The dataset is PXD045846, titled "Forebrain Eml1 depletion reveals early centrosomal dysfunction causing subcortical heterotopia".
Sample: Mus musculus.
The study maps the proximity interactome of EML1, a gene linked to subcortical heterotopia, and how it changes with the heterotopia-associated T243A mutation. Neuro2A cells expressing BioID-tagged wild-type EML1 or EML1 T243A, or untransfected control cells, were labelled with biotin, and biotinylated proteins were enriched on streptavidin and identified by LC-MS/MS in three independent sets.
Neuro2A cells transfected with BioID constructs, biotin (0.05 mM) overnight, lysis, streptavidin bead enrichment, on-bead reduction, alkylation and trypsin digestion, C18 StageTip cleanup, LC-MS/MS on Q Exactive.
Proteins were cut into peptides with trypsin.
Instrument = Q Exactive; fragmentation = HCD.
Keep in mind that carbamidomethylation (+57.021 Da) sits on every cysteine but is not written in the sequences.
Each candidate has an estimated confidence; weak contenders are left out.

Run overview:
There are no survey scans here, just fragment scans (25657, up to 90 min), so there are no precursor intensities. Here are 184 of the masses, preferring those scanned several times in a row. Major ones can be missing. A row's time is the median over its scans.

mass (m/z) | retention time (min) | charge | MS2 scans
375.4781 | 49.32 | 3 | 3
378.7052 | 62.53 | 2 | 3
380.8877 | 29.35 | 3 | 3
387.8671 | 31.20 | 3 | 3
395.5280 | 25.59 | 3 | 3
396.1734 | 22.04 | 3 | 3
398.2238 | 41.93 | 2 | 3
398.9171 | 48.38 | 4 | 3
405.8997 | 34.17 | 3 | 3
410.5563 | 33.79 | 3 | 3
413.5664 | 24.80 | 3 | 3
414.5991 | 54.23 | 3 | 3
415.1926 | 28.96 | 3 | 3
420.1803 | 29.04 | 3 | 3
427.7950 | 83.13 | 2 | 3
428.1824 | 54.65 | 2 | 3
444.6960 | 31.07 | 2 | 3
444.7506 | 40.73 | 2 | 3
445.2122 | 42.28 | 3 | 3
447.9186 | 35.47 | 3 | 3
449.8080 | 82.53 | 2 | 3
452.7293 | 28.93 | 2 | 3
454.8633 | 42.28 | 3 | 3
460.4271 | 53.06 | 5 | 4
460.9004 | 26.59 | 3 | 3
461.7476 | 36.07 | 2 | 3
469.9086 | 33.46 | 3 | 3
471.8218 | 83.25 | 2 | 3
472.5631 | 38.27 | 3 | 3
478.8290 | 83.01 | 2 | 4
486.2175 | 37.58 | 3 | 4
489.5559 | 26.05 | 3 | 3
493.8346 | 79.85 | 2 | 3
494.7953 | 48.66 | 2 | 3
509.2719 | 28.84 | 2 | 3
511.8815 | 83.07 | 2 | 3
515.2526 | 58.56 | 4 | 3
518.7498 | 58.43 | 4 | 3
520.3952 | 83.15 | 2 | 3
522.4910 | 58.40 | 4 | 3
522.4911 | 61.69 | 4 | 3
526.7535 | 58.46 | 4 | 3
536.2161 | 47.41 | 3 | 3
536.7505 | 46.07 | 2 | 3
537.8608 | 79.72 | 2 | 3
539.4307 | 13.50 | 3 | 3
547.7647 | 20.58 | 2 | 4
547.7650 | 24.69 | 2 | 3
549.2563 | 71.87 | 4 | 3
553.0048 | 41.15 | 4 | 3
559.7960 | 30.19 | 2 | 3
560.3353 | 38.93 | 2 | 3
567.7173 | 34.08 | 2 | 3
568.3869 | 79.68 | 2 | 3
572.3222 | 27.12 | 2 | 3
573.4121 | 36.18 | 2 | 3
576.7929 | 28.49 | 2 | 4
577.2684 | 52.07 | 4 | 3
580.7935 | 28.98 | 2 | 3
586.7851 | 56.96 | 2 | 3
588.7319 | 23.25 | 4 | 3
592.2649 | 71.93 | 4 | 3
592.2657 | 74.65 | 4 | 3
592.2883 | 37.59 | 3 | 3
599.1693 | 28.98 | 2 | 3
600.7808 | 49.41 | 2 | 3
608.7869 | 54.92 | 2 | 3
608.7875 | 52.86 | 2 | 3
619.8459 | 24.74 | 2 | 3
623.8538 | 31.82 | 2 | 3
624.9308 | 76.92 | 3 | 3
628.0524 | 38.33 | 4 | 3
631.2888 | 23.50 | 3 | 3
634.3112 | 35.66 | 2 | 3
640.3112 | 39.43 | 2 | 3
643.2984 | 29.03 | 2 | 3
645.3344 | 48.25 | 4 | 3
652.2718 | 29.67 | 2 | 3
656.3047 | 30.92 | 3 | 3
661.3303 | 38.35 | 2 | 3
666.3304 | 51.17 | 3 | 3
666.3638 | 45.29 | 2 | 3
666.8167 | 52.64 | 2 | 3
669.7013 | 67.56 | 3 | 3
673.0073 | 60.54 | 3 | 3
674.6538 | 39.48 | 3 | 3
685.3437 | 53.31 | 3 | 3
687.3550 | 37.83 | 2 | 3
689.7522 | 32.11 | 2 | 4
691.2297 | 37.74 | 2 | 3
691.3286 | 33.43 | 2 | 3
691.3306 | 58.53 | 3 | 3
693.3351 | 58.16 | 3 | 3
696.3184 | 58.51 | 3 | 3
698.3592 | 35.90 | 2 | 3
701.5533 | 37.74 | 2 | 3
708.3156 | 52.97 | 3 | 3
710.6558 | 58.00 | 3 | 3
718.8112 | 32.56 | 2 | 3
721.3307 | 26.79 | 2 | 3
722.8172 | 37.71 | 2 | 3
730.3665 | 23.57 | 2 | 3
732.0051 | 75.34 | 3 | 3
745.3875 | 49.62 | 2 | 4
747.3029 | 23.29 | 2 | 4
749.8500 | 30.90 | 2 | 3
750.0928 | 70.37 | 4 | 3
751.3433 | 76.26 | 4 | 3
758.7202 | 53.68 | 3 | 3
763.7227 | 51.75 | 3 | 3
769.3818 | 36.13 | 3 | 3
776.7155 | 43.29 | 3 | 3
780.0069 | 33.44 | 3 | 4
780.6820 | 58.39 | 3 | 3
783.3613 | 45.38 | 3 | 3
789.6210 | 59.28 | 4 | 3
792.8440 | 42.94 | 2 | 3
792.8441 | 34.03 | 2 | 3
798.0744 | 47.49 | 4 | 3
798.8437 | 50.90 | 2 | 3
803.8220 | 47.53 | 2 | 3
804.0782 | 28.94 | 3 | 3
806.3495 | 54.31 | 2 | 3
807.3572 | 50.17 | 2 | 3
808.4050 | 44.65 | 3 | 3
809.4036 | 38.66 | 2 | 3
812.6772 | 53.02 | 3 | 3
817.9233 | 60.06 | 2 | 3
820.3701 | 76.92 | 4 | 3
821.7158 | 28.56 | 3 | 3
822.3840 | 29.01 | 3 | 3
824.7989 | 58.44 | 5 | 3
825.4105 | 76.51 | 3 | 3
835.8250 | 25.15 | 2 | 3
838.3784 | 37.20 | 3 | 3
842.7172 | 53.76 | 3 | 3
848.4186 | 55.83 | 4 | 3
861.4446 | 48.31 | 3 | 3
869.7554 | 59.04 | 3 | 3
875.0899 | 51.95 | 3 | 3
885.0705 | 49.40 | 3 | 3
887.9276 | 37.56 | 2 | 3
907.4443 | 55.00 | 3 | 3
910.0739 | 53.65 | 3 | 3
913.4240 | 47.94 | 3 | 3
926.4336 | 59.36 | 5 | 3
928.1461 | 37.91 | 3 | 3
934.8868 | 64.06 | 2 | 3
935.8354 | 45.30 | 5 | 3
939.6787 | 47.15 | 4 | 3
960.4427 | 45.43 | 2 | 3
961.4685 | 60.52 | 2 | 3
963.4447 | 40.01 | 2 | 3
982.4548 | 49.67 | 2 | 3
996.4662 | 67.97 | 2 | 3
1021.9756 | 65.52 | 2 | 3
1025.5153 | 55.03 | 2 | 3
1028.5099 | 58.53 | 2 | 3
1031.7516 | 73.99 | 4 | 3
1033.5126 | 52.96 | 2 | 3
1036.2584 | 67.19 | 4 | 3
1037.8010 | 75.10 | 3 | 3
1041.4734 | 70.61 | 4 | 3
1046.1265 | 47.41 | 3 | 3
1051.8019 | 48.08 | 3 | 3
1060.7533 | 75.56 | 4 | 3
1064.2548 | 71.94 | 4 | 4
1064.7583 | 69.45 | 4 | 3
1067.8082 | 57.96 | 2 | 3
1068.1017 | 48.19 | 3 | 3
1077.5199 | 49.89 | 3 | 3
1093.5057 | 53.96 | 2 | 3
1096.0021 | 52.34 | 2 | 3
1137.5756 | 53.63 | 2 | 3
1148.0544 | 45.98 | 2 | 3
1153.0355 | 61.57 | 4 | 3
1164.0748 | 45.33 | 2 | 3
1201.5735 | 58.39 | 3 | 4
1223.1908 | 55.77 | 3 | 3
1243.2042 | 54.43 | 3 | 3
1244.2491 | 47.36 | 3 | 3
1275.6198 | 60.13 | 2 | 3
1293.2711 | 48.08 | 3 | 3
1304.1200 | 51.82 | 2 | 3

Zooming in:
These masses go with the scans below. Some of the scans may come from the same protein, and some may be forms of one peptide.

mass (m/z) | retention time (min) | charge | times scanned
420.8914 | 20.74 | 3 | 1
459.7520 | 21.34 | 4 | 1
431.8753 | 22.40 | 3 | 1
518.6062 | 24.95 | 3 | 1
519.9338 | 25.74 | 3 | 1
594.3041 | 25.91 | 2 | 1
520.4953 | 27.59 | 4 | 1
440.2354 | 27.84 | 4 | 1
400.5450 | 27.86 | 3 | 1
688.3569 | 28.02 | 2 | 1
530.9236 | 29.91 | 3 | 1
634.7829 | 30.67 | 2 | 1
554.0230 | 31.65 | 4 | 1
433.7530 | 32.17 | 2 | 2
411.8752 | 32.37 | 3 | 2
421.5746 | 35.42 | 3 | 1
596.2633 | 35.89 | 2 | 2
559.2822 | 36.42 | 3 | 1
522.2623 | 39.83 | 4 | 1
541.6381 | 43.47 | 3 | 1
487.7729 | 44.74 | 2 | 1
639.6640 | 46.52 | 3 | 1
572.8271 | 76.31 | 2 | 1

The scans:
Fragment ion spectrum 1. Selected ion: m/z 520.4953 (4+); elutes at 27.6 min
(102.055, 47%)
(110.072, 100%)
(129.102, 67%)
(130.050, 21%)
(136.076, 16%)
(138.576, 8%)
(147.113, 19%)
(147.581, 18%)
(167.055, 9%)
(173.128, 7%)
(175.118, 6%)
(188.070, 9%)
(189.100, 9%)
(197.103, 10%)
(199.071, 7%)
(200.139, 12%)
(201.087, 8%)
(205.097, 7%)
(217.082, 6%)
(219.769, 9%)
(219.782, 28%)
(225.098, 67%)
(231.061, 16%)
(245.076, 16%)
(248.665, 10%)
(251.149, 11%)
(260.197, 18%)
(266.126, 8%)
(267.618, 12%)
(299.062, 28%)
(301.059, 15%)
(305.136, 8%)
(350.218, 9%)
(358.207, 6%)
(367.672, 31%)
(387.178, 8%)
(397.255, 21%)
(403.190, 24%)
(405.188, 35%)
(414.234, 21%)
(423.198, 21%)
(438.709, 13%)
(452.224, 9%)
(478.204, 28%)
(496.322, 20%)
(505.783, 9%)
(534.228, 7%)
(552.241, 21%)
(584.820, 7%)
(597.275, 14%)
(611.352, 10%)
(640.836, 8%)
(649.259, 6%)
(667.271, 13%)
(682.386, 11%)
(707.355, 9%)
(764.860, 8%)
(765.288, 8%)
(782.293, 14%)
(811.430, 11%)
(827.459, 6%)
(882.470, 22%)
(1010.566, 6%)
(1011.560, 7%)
First choice: HSPTEDDESAKAEADVHLK [firm]
Fragment annotation: 102.06 = imm(E); 110.07 = imm(H); 129.10 = y1-H2O; 147.11 = y1; 197.10 = a2; 199.07 = int. ES-H2O; 200.14 = int. AK; 201.09 = int. AE; 217.08 = int. ES; 225.10 = b2; 231.06 = int. DD; 245.08 = int. ED; 248.67 = y4 2+; 251.15 = int. HL; 260.20 = y2; 267.62 = b5-H2O 2+; 350.22 = int. VHL; 358.21 = int. SAKA; 397.26 = y3; 405.19 = b4-H2O; 423.20 = b4; 496.32 = y4; 505.78 = y9 2+; 534.23 = b5-H2O; 552.24 = b5; 584.82 = y11 2+; 611.35 = y5; 649.26 = b6-H2O; 667.27 = b6; 682.39 = y6; 782.29 = b7; 811.43 = y7; 882.47 = y8; 1010.57 = y9; 1011.56 = y9 isotope

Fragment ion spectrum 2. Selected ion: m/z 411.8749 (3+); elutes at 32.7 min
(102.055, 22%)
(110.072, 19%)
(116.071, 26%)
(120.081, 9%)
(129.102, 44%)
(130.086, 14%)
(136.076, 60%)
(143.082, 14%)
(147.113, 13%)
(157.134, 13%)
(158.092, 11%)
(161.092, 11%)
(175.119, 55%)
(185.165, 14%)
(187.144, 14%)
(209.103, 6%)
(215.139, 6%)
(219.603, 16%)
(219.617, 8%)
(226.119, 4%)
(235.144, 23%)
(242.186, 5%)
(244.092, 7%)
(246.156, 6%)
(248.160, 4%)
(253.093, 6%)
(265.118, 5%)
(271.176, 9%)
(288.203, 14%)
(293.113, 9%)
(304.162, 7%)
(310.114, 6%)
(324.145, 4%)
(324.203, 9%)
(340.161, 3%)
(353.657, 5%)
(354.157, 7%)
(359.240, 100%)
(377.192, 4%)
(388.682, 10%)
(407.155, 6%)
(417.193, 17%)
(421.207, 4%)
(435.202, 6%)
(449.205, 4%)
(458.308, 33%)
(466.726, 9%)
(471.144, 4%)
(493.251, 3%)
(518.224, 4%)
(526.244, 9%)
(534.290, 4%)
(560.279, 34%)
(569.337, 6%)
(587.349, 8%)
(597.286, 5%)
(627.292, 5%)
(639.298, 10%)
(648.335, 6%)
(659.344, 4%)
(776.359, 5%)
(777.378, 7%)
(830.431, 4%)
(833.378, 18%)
First choice: none found

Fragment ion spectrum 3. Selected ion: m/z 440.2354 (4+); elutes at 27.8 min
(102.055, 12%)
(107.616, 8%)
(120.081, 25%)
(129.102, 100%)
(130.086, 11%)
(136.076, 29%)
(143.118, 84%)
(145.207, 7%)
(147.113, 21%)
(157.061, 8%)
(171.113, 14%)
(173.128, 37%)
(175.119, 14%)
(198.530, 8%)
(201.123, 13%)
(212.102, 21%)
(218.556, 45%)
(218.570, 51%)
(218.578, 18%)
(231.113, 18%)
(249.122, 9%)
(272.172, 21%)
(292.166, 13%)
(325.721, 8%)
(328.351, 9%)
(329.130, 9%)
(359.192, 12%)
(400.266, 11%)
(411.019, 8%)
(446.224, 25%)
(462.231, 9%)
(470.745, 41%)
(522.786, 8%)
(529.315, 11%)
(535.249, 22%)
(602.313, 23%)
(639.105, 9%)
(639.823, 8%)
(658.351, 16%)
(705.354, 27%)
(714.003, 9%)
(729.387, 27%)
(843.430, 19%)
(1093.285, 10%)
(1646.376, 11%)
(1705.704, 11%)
First choice: GIYKQDLPNAEEKPR [firm]
Fragment annotation: 102.06 = imm(E); 136.08 = imm(Y); 143.12 = a2; 171.11 = b2; 175.12 = y1; 272.17 = y2; 400.27 = y3; 462.23 = y8-NH3 2+; 470.75 = y8 2+; 535.25 = int. YKQD; 639.82 = y11-H2O 2+; 658.35 = y5; 705.35 = b6; 729.39 = y6; 843.43 = y7

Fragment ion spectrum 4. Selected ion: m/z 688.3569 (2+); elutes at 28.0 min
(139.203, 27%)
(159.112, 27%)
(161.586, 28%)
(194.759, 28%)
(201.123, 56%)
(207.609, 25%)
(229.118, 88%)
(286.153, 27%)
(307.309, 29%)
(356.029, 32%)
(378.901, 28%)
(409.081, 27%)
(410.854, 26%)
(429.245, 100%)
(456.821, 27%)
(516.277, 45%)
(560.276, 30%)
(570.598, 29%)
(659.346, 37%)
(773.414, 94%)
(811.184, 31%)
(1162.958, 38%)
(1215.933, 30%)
First choice: VESTSVGSISPGGAK [good]
Fragment annotation: 201.12 = a2; 229.12 = b2; 429.25 = y5; 516.28 = y6; 773.41 = y9

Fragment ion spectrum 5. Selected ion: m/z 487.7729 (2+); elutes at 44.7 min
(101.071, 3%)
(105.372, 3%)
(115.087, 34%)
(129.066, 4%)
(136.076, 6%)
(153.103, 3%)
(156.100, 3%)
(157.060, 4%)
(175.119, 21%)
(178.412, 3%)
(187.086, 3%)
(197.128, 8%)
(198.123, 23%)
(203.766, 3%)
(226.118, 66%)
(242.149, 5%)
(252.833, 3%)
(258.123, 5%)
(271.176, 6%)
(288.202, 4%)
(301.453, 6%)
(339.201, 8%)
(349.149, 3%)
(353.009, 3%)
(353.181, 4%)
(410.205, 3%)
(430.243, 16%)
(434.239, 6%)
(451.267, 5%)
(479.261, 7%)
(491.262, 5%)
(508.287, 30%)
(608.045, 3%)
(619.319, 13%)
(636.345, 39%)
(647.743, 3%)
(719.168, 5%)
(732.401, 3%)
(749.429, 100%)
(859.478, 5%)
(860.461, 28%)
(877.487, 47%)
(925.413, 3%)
First choice: PQLQGYLR [firm]
Fragment annotation: 101.07 = imm(Q); 136.08 = imm(Y); 175.12 = y1; 198.12 = a2; 226.12 = b2; 242.15 = int. QL; 271.18 = y2-NH3; 288.20 = y2; 339.20 = b3; 349.15 = int. QGY; 434.24 = y3-NH3; 451.27 = y3; 479.26 = p-NH3 2+; 491.26 = y4-NH3; 508.29 = y4; 619.32 = y5-NH3; 636.35 = y5; 732.40 = y6-NH3; 749.43 = y6; 860.46 = y7-NH3; 877.49 = y7

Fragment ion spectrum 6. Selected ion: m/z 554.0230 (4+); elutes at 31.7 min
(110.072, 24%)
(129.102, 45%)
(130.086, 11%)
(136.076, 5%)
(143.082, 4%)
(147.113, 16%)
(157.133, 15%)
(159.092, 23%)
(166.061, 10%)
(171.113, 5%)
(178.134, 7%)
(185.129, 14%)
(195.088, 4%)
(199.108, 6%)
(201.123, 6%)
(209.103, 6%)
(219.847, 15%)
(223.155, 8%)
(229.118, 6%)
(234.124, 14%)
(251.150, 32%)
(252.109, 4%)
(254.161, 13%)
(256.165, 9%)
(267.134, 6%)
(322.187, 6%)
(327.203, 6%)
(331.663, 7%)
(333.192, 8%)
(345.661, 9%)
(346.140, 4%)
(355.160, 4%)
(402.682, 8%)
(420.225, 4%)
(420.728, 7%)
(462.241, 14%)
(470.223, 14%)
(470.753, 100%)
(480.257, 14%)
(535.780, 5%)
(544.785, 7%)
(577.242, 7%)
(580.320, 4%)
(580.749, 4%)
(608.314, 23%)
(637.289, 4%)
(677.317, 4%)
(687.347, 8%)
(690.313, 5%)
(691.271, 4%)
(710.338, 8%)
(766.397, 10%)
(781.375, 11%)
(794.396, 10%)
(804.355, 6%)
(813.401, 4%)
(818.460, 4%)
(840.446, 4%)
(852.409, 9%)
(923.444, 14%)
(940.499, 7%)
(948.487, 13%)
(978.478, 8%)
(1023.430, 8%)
First choice: LHACAHNPTGVDPRPEQWK [good]
Fragment annotation: 110.07 = imm(H); 129.10 = y1-H2O; 130.09 = y1-NH3; 147.11 = y1; 159.09 = imm(W); 171.11 = int. PT-CO; 199.11 = int. PT; 209.10 = int. HA; 223.16 = a2; 251.15 = b2; 252.11 = int. HN; 254.16 = int. PR; 322.19 = b3; 333.19 = y2; 345.66 = b6 2+; 355.16 = int. PEQ; 402.68 = b7 2+; 462.24 = y7-NH3 2+; 470.22 = int. PTGVD; 470.75 = y7 2+; 480.26 = int. PRPE; 608.31 = int. PRPEQ; 637.29 = b12 2+; 687.35 = y5; 690.31 = b6; 794.40 = int. PRPEQW; 804.36 = b7; 940.50 = y7

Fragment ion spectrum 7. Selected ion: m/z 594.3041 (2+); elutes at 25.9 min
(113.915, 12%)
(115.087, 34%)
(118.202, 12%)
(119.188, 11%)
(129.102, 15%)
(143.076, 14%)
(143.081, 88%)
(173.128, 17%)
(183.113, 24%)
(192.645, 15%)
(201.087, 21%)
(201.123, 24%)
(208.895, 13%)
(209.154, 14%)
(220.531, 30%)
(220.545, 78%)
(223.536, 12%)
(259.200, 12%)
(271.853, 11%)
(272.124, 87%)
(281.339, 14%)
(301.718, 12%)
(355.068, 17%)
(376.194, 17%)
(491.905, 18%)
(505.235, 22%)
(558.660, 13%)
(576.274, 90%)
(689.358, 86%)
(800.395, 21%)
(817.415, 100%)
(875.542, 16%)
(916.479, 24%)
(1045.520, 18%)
First choice: AAEVRETLNQG [speculative]
Fragment annotation: 115.09 = a2; 143.08 = b2; 272.12 = b3; 800.40 = y7-NH3; 817.42 = y7; 916.48 = y8; 1045.52 = y9

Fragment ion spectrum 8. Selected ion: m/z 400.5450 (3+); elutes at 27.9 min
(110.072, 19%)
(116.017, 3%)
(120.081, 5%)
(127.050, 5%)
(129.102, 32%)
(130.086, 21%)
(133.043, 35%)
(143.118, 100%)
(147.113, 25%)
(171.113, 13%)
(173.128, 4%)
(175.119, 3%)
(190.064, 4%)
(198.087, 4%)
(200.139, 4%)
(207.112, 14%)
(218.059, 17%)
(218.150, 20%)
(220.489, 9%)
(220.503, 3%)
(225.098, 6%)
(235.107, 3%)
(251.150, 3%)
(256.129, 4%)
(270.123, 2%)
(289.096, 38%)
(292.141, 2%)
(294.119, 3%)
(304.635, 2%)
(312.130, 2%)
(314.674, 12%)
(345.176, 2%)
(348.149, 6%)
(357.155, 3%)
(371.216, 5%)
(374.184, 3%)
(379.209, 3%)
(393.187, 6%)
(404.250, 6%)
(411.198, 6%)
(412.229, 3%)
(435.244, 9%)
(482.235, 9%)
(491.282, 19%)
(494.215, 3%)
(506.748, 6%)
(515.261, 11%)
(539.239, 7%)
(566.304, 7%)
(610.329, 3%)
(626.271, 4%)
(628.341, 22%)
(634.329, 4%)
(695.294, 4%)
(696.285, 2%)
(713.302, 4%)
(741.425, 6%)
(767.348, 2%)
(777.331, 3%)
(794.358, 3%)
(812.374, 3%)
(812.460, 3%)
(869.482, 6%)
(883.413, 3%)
First choice: GLCGAIHSSVAK [firm]
Fragment annotation: 110.07 = imm(H); 129.10 = y1-H2O; 130.09 = y1-NH3; 133.04 = imm(C(cam)); 143.12 = a2; 147.11 = y1; 171.11 = b2; 190.06 = int. CG-CO; 200.14 = y2-H2O; 218.06 = int. CG; 218.15 = y2; 225.10 = int. HS; 251.15 = int. IH; 289.10 = int. CGA; 294.12 = int. HSS-H2O; 312.13 = int. HSS; 314.67 = y6 2+; 345.18 = int. SSVA; 371.22 = y7 2+; 379.21 = int. GAIH; 404.25 = y4; 411.20 = int. HSSV; 435.24 = y9 2+; 491.28 = y5; 506.75 = y10-NH3 2+; 515.26 = y10 2+; 610.33 = y6-H2O; 628.34 = y6; 741.43 = y7; 812.46 = y8; 869.48 = y9; 883.41 = b9

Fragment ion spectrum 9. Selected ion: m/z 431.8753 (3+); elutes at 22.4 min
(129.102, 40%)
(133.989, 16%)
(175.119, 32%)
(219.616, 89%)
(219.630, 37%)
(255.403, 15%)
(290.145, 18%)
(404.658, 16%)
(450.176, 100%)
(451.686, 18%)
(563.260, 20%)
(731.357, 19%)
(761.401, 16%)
First choice: LKTEGSDLCDR [good]
Fragment annotation: 175.12 = y1; 290.15 = y2; 450.18 = y3; 563.26 = y4; 731.36 = b7

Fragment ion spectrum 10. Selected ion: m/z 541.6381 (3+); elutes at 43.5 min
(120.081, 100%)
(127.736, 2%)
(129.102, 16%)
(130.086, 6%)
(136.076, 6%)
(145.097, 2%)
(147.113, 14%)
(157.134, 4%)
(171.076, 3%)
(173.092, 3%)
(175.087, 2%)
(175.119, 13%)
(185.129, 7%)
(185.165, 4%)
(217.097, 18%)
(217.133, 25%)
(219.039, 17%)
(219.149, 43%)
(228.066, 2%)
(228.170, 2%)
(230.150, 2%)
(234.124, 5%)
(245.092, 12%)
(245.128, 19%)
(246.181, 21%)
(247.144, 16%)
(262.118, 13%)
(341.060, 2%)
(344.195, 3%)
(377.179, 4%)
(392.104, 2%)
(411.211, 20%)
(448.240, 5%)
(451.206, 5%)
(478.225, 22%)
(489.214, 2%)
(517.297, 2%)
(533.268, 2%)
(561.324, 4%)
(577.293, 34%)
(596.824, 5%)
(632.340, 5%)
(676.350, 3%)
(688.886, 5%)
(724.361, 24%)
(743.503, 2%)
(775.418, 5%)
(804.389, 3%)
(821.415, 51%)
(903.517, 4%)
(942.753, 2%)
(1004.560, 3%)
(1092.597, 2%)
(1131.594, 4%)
First choice: FVIATSTKVDISDVK [firm]
Fragment annotation: 120.08 = imm(F); 129.10 = y1-H2O; 130.09 = y1-NH3; 147.11 = y1; 219.15 = a2; 228.17 = y2-H2O; 246.18 = y2; 247.14 = b2; 448.24 = y4; 561.32 = y5; 596.82 = y11 2+; 632.34 = y12 2+; 676.35 = y6; 688.89 = y13 2+; 775.42 = y7; 903.52 = y8; 1004.56 = y9
Likely interfering peptide: FNPFVTSDR, 2+, precursor 541.77. Ions: 175.12 = y1; 262.12 = b2; 377.18 = y3; 478.23 = y4; 577.29 = y5; 724.36 = y6; 821.42 = y7

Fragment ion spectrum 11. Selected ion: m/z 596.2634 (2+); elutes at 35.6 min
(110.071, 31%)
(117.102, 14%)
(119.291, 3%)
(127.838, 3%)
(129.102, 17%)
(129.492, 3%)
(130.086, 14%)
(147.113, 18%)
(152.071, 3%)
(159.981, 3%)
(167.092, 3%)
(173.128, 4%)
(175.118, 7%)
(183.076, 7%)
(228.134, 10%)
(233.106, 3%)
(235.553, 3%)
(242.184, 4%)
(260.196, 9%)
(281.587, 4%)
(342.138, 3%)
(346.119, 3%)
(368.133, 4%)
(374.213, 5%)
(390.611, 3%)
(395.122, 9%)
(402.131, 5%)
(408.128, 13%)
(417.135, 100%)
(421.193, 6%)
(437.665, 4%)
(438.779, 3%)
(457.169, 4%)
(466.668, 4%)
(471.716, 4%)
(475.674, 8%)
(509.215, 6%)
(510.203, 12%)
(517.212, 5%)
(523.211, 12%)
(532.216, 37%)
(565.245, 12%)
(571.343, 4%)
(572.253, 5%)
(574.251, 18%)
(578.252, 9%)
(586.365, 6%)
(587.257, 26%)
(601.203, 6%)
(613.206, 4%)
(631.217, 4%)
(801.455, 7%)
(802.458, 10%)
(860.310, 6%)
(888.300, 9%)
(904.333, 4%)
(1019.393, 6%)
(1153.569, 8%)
First choice: not identified

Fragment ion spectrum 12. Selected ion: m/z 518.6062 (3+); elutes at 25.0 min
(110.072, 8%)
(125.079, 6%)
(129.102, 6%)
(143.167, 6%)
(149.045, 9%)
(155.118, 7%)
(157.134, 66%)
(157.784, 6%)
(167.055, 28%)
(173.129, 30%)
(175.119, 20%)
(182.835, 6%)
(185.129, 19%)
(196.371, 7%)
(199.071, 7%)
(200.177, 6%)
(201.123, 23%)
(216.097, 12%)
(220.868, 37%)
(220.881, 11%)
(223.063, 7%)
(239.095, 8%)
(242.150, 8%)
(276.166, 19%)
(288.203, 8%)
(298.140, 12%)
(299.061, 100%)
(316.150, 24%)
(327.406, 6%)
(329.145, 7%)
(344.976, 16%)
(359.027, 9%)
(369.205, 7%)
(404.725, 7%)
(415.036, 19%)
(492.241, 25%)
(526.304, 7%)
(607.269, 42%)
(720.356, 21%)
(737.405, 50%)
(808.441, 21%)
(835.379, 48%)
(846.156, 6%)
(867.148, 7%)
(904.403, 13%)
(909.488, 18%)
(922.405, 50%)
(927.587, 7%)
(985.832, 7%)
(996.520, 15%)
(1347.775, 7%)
First choice: ALGTNTSTAPNHTLR [firm]
Fragment annotation: 110.07 = imm(H); 157.13 = a2; 175.12 = y1; 185.13 = b2; 242.15 = b3; 288.20 = y2; 369.21 = y6 2+; 404.73 = y7 2+; 526.30 = y4; 737.41 = y6; 808.44 = y7; 909.49 = y8; 996.52 = y9

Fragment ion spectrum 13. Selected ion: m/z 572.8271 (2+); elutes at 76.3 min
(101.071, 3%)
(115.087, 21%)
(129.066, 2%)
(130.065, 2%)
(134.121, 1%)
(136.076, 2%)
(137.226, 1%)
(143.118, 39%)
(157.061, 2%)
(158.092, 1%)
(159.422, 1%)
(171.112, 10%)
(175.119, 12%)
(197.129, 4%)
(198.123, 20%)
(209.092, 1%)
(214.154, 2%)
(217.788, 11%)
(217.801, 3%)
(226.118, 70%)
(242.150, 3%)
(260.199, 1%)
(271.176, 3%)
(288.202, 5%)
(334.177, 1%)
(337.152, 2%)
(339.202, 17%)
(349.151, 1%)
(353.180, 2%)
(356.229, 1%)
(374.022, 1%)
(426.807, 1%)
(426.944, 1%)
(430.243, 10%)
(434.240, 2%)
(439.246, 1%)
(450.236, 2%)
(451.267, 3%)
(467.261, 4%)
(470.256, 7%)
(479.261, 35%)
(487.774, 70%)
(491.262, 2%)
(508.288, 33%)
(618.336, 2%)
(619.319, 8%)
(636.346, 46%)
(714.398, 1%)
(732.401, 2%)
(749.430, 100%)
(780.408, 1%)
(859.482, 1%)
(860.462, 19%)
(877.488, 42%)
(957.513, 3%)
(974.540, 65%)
Relative to scan 5, this peptide measures about 170.11 Da heavier. Shared peaks include that scan's y1, y2, y3, y4, y5, y6 and y7.
First choice: AVPQLQGYLR [firm]
Fragment annotation: 101.07 = imm(Q); 136.08 = imm(Y); 143.12 = a2; 158.09 = y1-NH3; 171.11 = b2; 175.12 = y1; 197.13 = int. VP; 198.12 = int. PQ-CO; 214.15 = int. QL-CO; 226.12 = int. PQ; 242.15 = int. QL; 271.18 = y2-NH3; 288.20 = y2; 334.18 = int. GYL; 339.20 = int. PQL; 349.15 = int. QGY; 434.24 = y3-NH3; 439.25 = y7 2+; 451.27 = y3; 467.26 = int. PQLQ; 479.26 = y8-NH3 2+; 487.77 = y8 2+; 491.26 = y4-NH3; 508.29 = y4; 619.32 = y5-NH3; 636.35 = y5; 732.40 = y6-NH3; 749.43 = y6; 860.46 = y7-NH3; 877.49 = y7; 957.51 = y8-NH3; 974.54 = y8

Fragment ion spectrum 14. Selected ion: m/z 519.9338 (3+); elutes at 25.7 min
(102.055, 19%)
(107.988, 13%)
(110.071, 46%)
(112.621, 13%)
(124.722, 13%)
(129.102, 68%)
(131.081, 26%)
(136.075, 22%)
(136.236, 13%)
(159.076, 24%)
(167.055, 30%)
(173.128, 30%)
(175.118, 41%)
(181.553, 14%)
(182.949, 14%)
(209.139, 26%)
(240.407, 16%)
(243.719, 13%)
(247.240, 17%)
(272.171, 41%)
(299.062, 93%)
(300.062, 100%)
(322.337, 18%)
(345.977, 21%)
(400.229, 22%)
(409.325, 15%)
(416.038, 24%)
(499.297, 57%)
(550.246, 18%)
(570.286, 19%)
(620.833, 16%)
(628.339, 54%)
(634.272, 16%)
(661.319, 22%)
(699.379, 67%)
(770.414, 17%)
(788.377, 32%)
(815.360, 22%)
First choice: GTDSKVEAAAEVQPR [firm]
Fragment annotation: 102.06 = imm(E); 131.08 = a2; 159.08 = b2; 175.12 = y1; 272.17 = y2; 400.23 = y3; 499.30 = y4; 570.29 = b6-H2O; 628.34 = y5; 699.38 = y6; 770.41 = y7; 788.38 = b8

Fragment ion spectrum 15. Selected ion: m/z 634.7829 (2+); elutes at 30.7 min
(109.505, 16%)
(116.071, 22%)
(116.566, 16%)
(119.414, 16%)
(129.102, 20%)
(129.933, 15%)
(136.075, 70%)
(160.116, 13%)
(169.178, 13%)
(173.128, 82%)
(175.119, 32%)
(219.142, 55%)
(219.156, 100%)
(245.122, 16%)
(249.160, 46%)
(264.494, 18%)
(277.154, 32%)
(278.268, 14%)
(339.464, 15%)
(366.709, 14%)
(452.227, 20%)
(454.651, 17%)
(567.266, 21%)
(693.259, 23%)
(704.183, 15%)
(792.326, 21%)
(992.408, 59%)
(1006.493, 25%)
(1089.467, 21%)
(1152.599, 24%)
First choice: YLAEVACGDDR [fair]
Fragment annotation: 136.08 = imm(Y); 175.12 = y1; 249.16 = a2; 277.15 = b2; 693.26 = y6; 792.33 = y7; 992.41 = y9

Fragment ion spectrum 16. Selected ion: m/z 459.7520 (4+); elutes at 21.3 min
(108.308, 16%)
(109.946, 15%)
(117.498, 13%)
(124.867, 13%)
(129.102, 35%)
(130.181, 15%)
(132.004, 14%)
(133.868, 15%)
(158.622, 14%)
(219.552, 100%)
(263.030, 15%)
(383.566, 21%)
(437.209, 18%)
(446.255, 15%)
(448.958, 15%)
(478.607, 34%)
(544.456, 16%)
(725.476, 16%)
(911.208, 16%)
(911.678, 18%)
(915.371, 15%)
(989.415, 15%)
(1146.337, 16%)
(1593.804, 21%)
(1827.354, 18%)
First choice: no confident match

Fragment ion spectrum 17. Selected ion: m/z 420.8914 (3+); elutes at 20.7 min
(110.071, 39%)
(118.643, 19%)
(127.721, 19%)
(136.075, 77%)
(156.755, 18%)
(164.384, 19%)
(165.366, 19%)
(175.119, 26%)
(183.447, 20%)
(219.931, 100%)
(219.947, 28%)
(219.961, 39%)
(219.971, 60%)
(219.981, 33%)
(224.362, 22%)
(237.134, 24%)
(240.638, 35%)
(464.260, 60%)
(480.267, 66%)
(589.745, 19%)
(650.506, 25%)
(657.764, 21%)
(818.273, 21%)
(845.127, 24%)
First choice: HVVQPGYPAHR [fair]
Fragment annotation: 110.07 = imm(H); 136.08 = imm(Y); 175.12 = y1; 237.13 = b2; 240.64 = y4 2+; 464.26 = b4; 480.27 = y4

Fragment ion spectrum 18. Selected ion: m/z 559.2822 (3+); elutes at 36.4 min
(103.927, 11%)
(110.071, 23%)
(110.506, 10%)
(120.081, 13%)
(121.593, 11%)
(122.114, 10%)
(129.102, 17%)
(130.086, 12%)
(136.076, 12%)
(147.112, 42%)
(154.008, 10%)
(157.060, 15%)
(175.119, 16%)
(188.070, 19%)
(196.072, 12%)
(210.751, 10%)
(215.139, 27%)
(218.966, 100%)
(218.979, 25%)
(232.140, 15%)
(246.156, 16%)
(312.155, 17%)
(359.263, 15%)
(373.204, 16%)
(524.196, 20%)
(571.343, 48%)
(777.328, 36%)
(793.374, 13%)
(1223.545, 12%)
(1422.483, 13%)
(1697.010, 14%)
First choice: no reliable match

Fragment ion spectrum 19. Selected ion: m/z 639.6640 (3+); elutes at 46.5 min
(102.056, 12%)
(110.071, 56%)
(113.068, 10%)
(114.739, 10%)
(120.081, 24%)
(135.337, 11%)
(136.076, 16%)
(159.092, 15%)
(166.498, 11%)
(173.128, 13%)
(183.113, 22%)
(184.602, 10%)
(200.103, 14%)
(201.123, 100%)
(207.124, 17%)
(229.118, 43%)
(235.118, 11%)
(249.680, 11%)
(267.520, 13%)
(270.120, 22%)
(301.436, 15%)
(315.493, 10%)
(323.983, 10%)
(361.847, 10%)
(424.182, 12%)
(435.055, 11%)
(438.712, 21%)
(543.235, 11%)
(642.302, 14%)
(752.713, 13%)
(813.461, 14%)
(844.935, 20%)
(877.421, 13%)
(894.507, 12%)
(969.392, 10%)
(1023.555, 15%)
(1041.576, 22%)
First choice: EVLADRPLFPHVLCHN [good]
Fragment annotation: 102.06 = a1; 110.07 = imm(H); 120.08 = imm(F); 201.12 = a2; 207.12 = int. PH-CO; 229.12 = b2; 235.12 = int. PH; 270.12 = y2; 438.71 = y7 2+; 543.24 = y4; 642.30 = y5; 844.94 = y14 2+; 894.51 = b8; 1023.56 = b9-H2O; 1041.58 = b9

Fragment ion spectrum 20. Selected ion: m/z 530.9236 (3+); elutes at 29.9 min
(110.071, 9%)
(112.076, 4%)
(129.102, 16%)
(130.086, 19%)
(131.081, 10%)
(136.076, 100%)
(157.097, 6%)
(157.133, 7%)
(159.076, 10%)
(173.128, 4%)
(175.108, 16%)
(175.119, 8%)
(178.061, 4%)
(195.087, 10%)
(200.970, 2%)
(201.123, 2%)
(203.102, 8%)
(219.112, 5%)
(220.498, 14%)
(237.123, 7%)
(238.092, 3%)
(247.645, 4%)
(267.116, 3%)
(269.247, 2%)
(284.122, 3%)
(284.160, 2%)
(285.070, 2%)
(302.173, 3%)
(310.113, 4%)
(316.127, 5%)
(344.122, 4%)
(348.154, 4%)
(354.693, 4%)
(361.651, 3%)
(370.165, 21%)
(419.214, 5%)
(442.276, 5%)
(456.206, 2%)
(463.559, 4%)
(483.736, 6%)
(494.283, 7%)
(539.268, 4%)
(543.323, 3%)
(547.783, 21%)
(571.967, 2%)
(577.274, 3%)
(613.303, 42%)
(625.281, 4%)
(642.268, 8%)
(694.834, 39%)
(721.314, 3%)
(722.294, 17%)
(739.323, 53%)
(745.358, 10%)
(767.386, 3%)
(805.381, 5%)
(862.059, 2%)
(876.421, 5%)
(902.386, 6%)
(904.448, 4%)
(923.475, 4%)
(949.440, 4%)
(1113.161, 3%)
First choice: TTVPLVNSGCNGTDR [good]
Fragment annotation: 175.11 = a2; 175.12 = y1; 203.10 = b2; 284.16 = b3-H2O; 302.17 = b3; 361.65 = y6 2+; 463.56 = y13 3+; 694.83 = y13 2+; 722.29 = y6; 745.36 = y14 2+

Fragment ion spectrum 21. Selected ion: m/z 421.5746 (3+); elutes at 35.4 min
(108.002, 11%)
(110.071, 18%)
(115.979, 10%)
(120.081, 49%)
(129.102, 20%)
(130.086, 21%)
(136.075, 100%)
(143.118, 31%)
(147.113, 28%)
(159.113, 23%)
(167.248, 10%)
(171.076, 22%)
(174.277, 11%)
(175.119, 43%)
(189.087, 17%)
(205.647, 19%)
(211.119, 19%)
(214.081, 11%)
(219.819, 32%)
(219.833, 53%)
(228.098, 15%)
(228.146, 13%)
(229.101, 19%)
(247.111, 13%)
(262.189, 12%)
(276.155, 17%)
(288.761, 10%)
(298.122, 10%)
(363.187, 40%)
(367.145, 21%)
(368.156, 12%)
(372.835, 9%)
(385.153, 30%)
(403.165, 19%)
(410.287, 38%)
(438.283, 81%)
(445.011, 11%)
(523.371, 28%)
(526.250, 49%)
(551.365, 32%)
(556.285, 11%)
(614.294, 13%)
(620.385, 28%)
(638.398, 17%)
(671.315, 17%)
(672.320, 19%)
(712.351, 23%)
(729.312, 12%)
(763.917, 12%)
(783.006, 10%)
First choice: ARPLISVYSEK [firm]
Fragment annotation: 129.10 = y1-H2O; 130.09 = y1-NH3; 136.08 = imm(Y); 147.11 = y1; 211.12 = b2-NH3; 228.15 = b2; 276.16 = y2; 363.19 = y3; 410.29 = a4; 438.28 = b4; 523.37 = a5; 526.25 = y4; 551.37 = b5; 620.39 = b6-H2O; 638.40 = b6; 712.35 = y6

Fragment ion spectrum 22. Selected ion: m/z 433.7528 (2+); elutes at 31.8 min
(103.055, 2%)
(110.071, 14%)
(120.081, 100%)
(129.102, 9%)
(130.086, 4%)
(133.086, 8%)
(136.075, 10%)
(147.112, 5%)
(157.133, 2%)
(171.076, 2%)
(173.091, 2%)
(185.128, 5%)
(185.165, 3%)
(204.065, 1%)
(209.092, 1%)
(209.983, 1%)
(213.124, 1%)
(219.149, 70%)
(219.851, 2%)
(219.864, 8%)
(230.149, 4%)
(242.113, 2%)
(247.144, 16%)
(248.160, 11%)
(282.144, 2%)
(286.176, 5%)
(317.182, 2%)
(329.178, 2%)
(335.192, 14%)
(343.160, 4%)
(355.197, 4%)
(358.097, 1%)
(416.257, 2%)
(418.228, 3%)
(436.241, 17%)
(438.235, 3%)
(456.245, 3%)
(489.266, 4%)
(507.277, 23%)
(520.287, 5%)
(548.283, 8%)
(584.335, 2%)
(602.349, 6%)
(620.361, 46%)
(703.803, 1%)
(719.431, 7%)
Relative to scan 10, the neutral mass is about 756.40 Da lighter. Shared peaks include that scan's b2 and y1. Shifted by that mass: scan 10's y9 to 248.16 (y2 here).
First choice: FVIATSTK [firm]
Fragment annotation: 120.08 = imm(F); 129.10 = y1-H2O; 130.09 = y1-NH3; 147.11 = y1; 157.13 = int. IA-CO; 173.09 = int. AT; 185.13 = int. IA; 219.15 = a2; 230.15 = y2-H2O; 247.14 = b2; 248.16 = y2; 286.18 = int. IAT; 317.18 = y3-H2O; 335.19 = y3; 418.23 = y4-H2O; 436.24 = y4; 489.27 = y5-H2O; 507.28 = y5; 602.35 = y6-H2O; 620.36 = y6; 719.43 = y7

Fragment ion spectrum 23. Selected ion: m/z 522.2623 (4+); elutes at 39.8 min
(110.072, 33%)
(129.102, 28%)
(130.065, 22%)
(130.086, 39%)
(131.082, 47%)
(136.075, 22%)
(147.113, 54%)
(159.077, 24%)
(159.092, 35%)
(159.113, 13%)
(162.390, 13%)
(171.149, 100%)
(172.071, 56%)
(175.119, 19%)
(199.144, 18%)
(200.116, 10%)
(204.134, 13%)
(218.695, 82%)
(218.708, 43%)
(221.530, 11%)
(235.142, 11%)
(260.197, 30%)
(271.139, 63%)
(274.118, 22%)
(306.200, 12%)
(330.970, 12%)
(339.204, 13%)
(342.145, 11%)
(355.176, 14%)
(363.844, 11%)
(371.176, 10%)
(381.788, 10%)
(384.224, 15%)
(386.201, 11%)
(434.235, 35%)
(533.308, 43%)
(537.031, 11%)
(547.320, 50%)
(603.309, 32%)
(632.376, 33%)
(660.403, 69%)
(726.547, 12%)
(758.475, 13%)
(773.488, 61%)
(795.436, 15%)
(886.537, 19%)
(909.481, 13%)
First choice: no reliable match

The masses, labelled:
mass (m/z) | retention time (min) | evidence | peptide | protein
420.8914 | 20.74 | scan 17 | HVVQPGYPAHR (uncertain) | Dcakd, if the peptide is right
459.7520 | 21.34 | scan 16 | unassigned | -
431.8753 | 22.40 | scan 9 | LKTEGSDLCDR | Rpn1
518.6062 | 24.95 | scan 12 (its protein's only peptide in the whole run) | ALGTNTSTAPNHTLR | Ranbp2 (rests on one peptide)
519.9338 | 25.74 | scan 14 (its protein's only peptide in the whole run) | GTDSKVEAAAEVQPR | Cep170 (rests on one peptide)
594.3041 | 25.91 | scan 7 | AAEVRETLNQG (only a guess) | Lss, if the peptide is right
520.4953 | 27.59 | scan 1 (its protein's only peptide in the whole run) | HSPTEDDESAKAEADVHLK | Map1b (rests on one peptide)
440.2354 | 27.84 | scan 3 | GIYKQDLPNAEEKPR | Hsph1
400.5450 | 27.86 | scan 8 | GLCGAIHSSVAK | Atp5f1c
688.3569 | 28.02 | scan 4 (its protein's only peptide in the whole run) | VESTSVGSISPGGAK | Epb41l3 (rests on one peptide)
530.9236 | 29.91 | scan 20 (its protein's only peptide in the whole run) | TTVPLVNSGCNGTDR | Fastkd5 (rests on one peptide)
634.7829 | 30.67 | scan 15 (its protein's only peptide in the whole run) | YLAEVACGDDR (uncertain) | Ywhaq, if the peptide is right (rests on one peptide)
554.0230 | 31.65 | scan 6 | LHACAHNPTGVDPRPEQWK | Got2
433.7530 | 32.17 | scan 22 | FVIATSTK | Rpl6
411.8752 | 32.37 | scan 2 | unassigned | -
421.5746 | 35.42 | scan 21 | ARPLISVYSEK | Rpl4
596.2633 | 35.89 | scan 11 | unassigned | -
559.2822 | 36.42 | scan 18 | unassigned | -
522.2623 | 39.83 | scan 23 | unassigned | -
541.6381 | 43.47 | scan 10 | FVIATSTKVDISDVK | Rpl6
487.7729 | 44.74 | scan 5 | PQLQGYLR | Rpl6
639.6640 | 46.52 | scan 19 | EVLADRPLFPHVLCHN | Hnrnpu
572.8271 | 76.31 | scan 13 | AVPQLQGYLR | Rpl6

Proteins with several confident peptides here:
- Scans 5, 10, 13 and 22: 4 peptides of Large ribosomal subunit protein eL6 (Rpl6, P47911). These scans cover residues 201-215 and 271-280 of its 296 residues.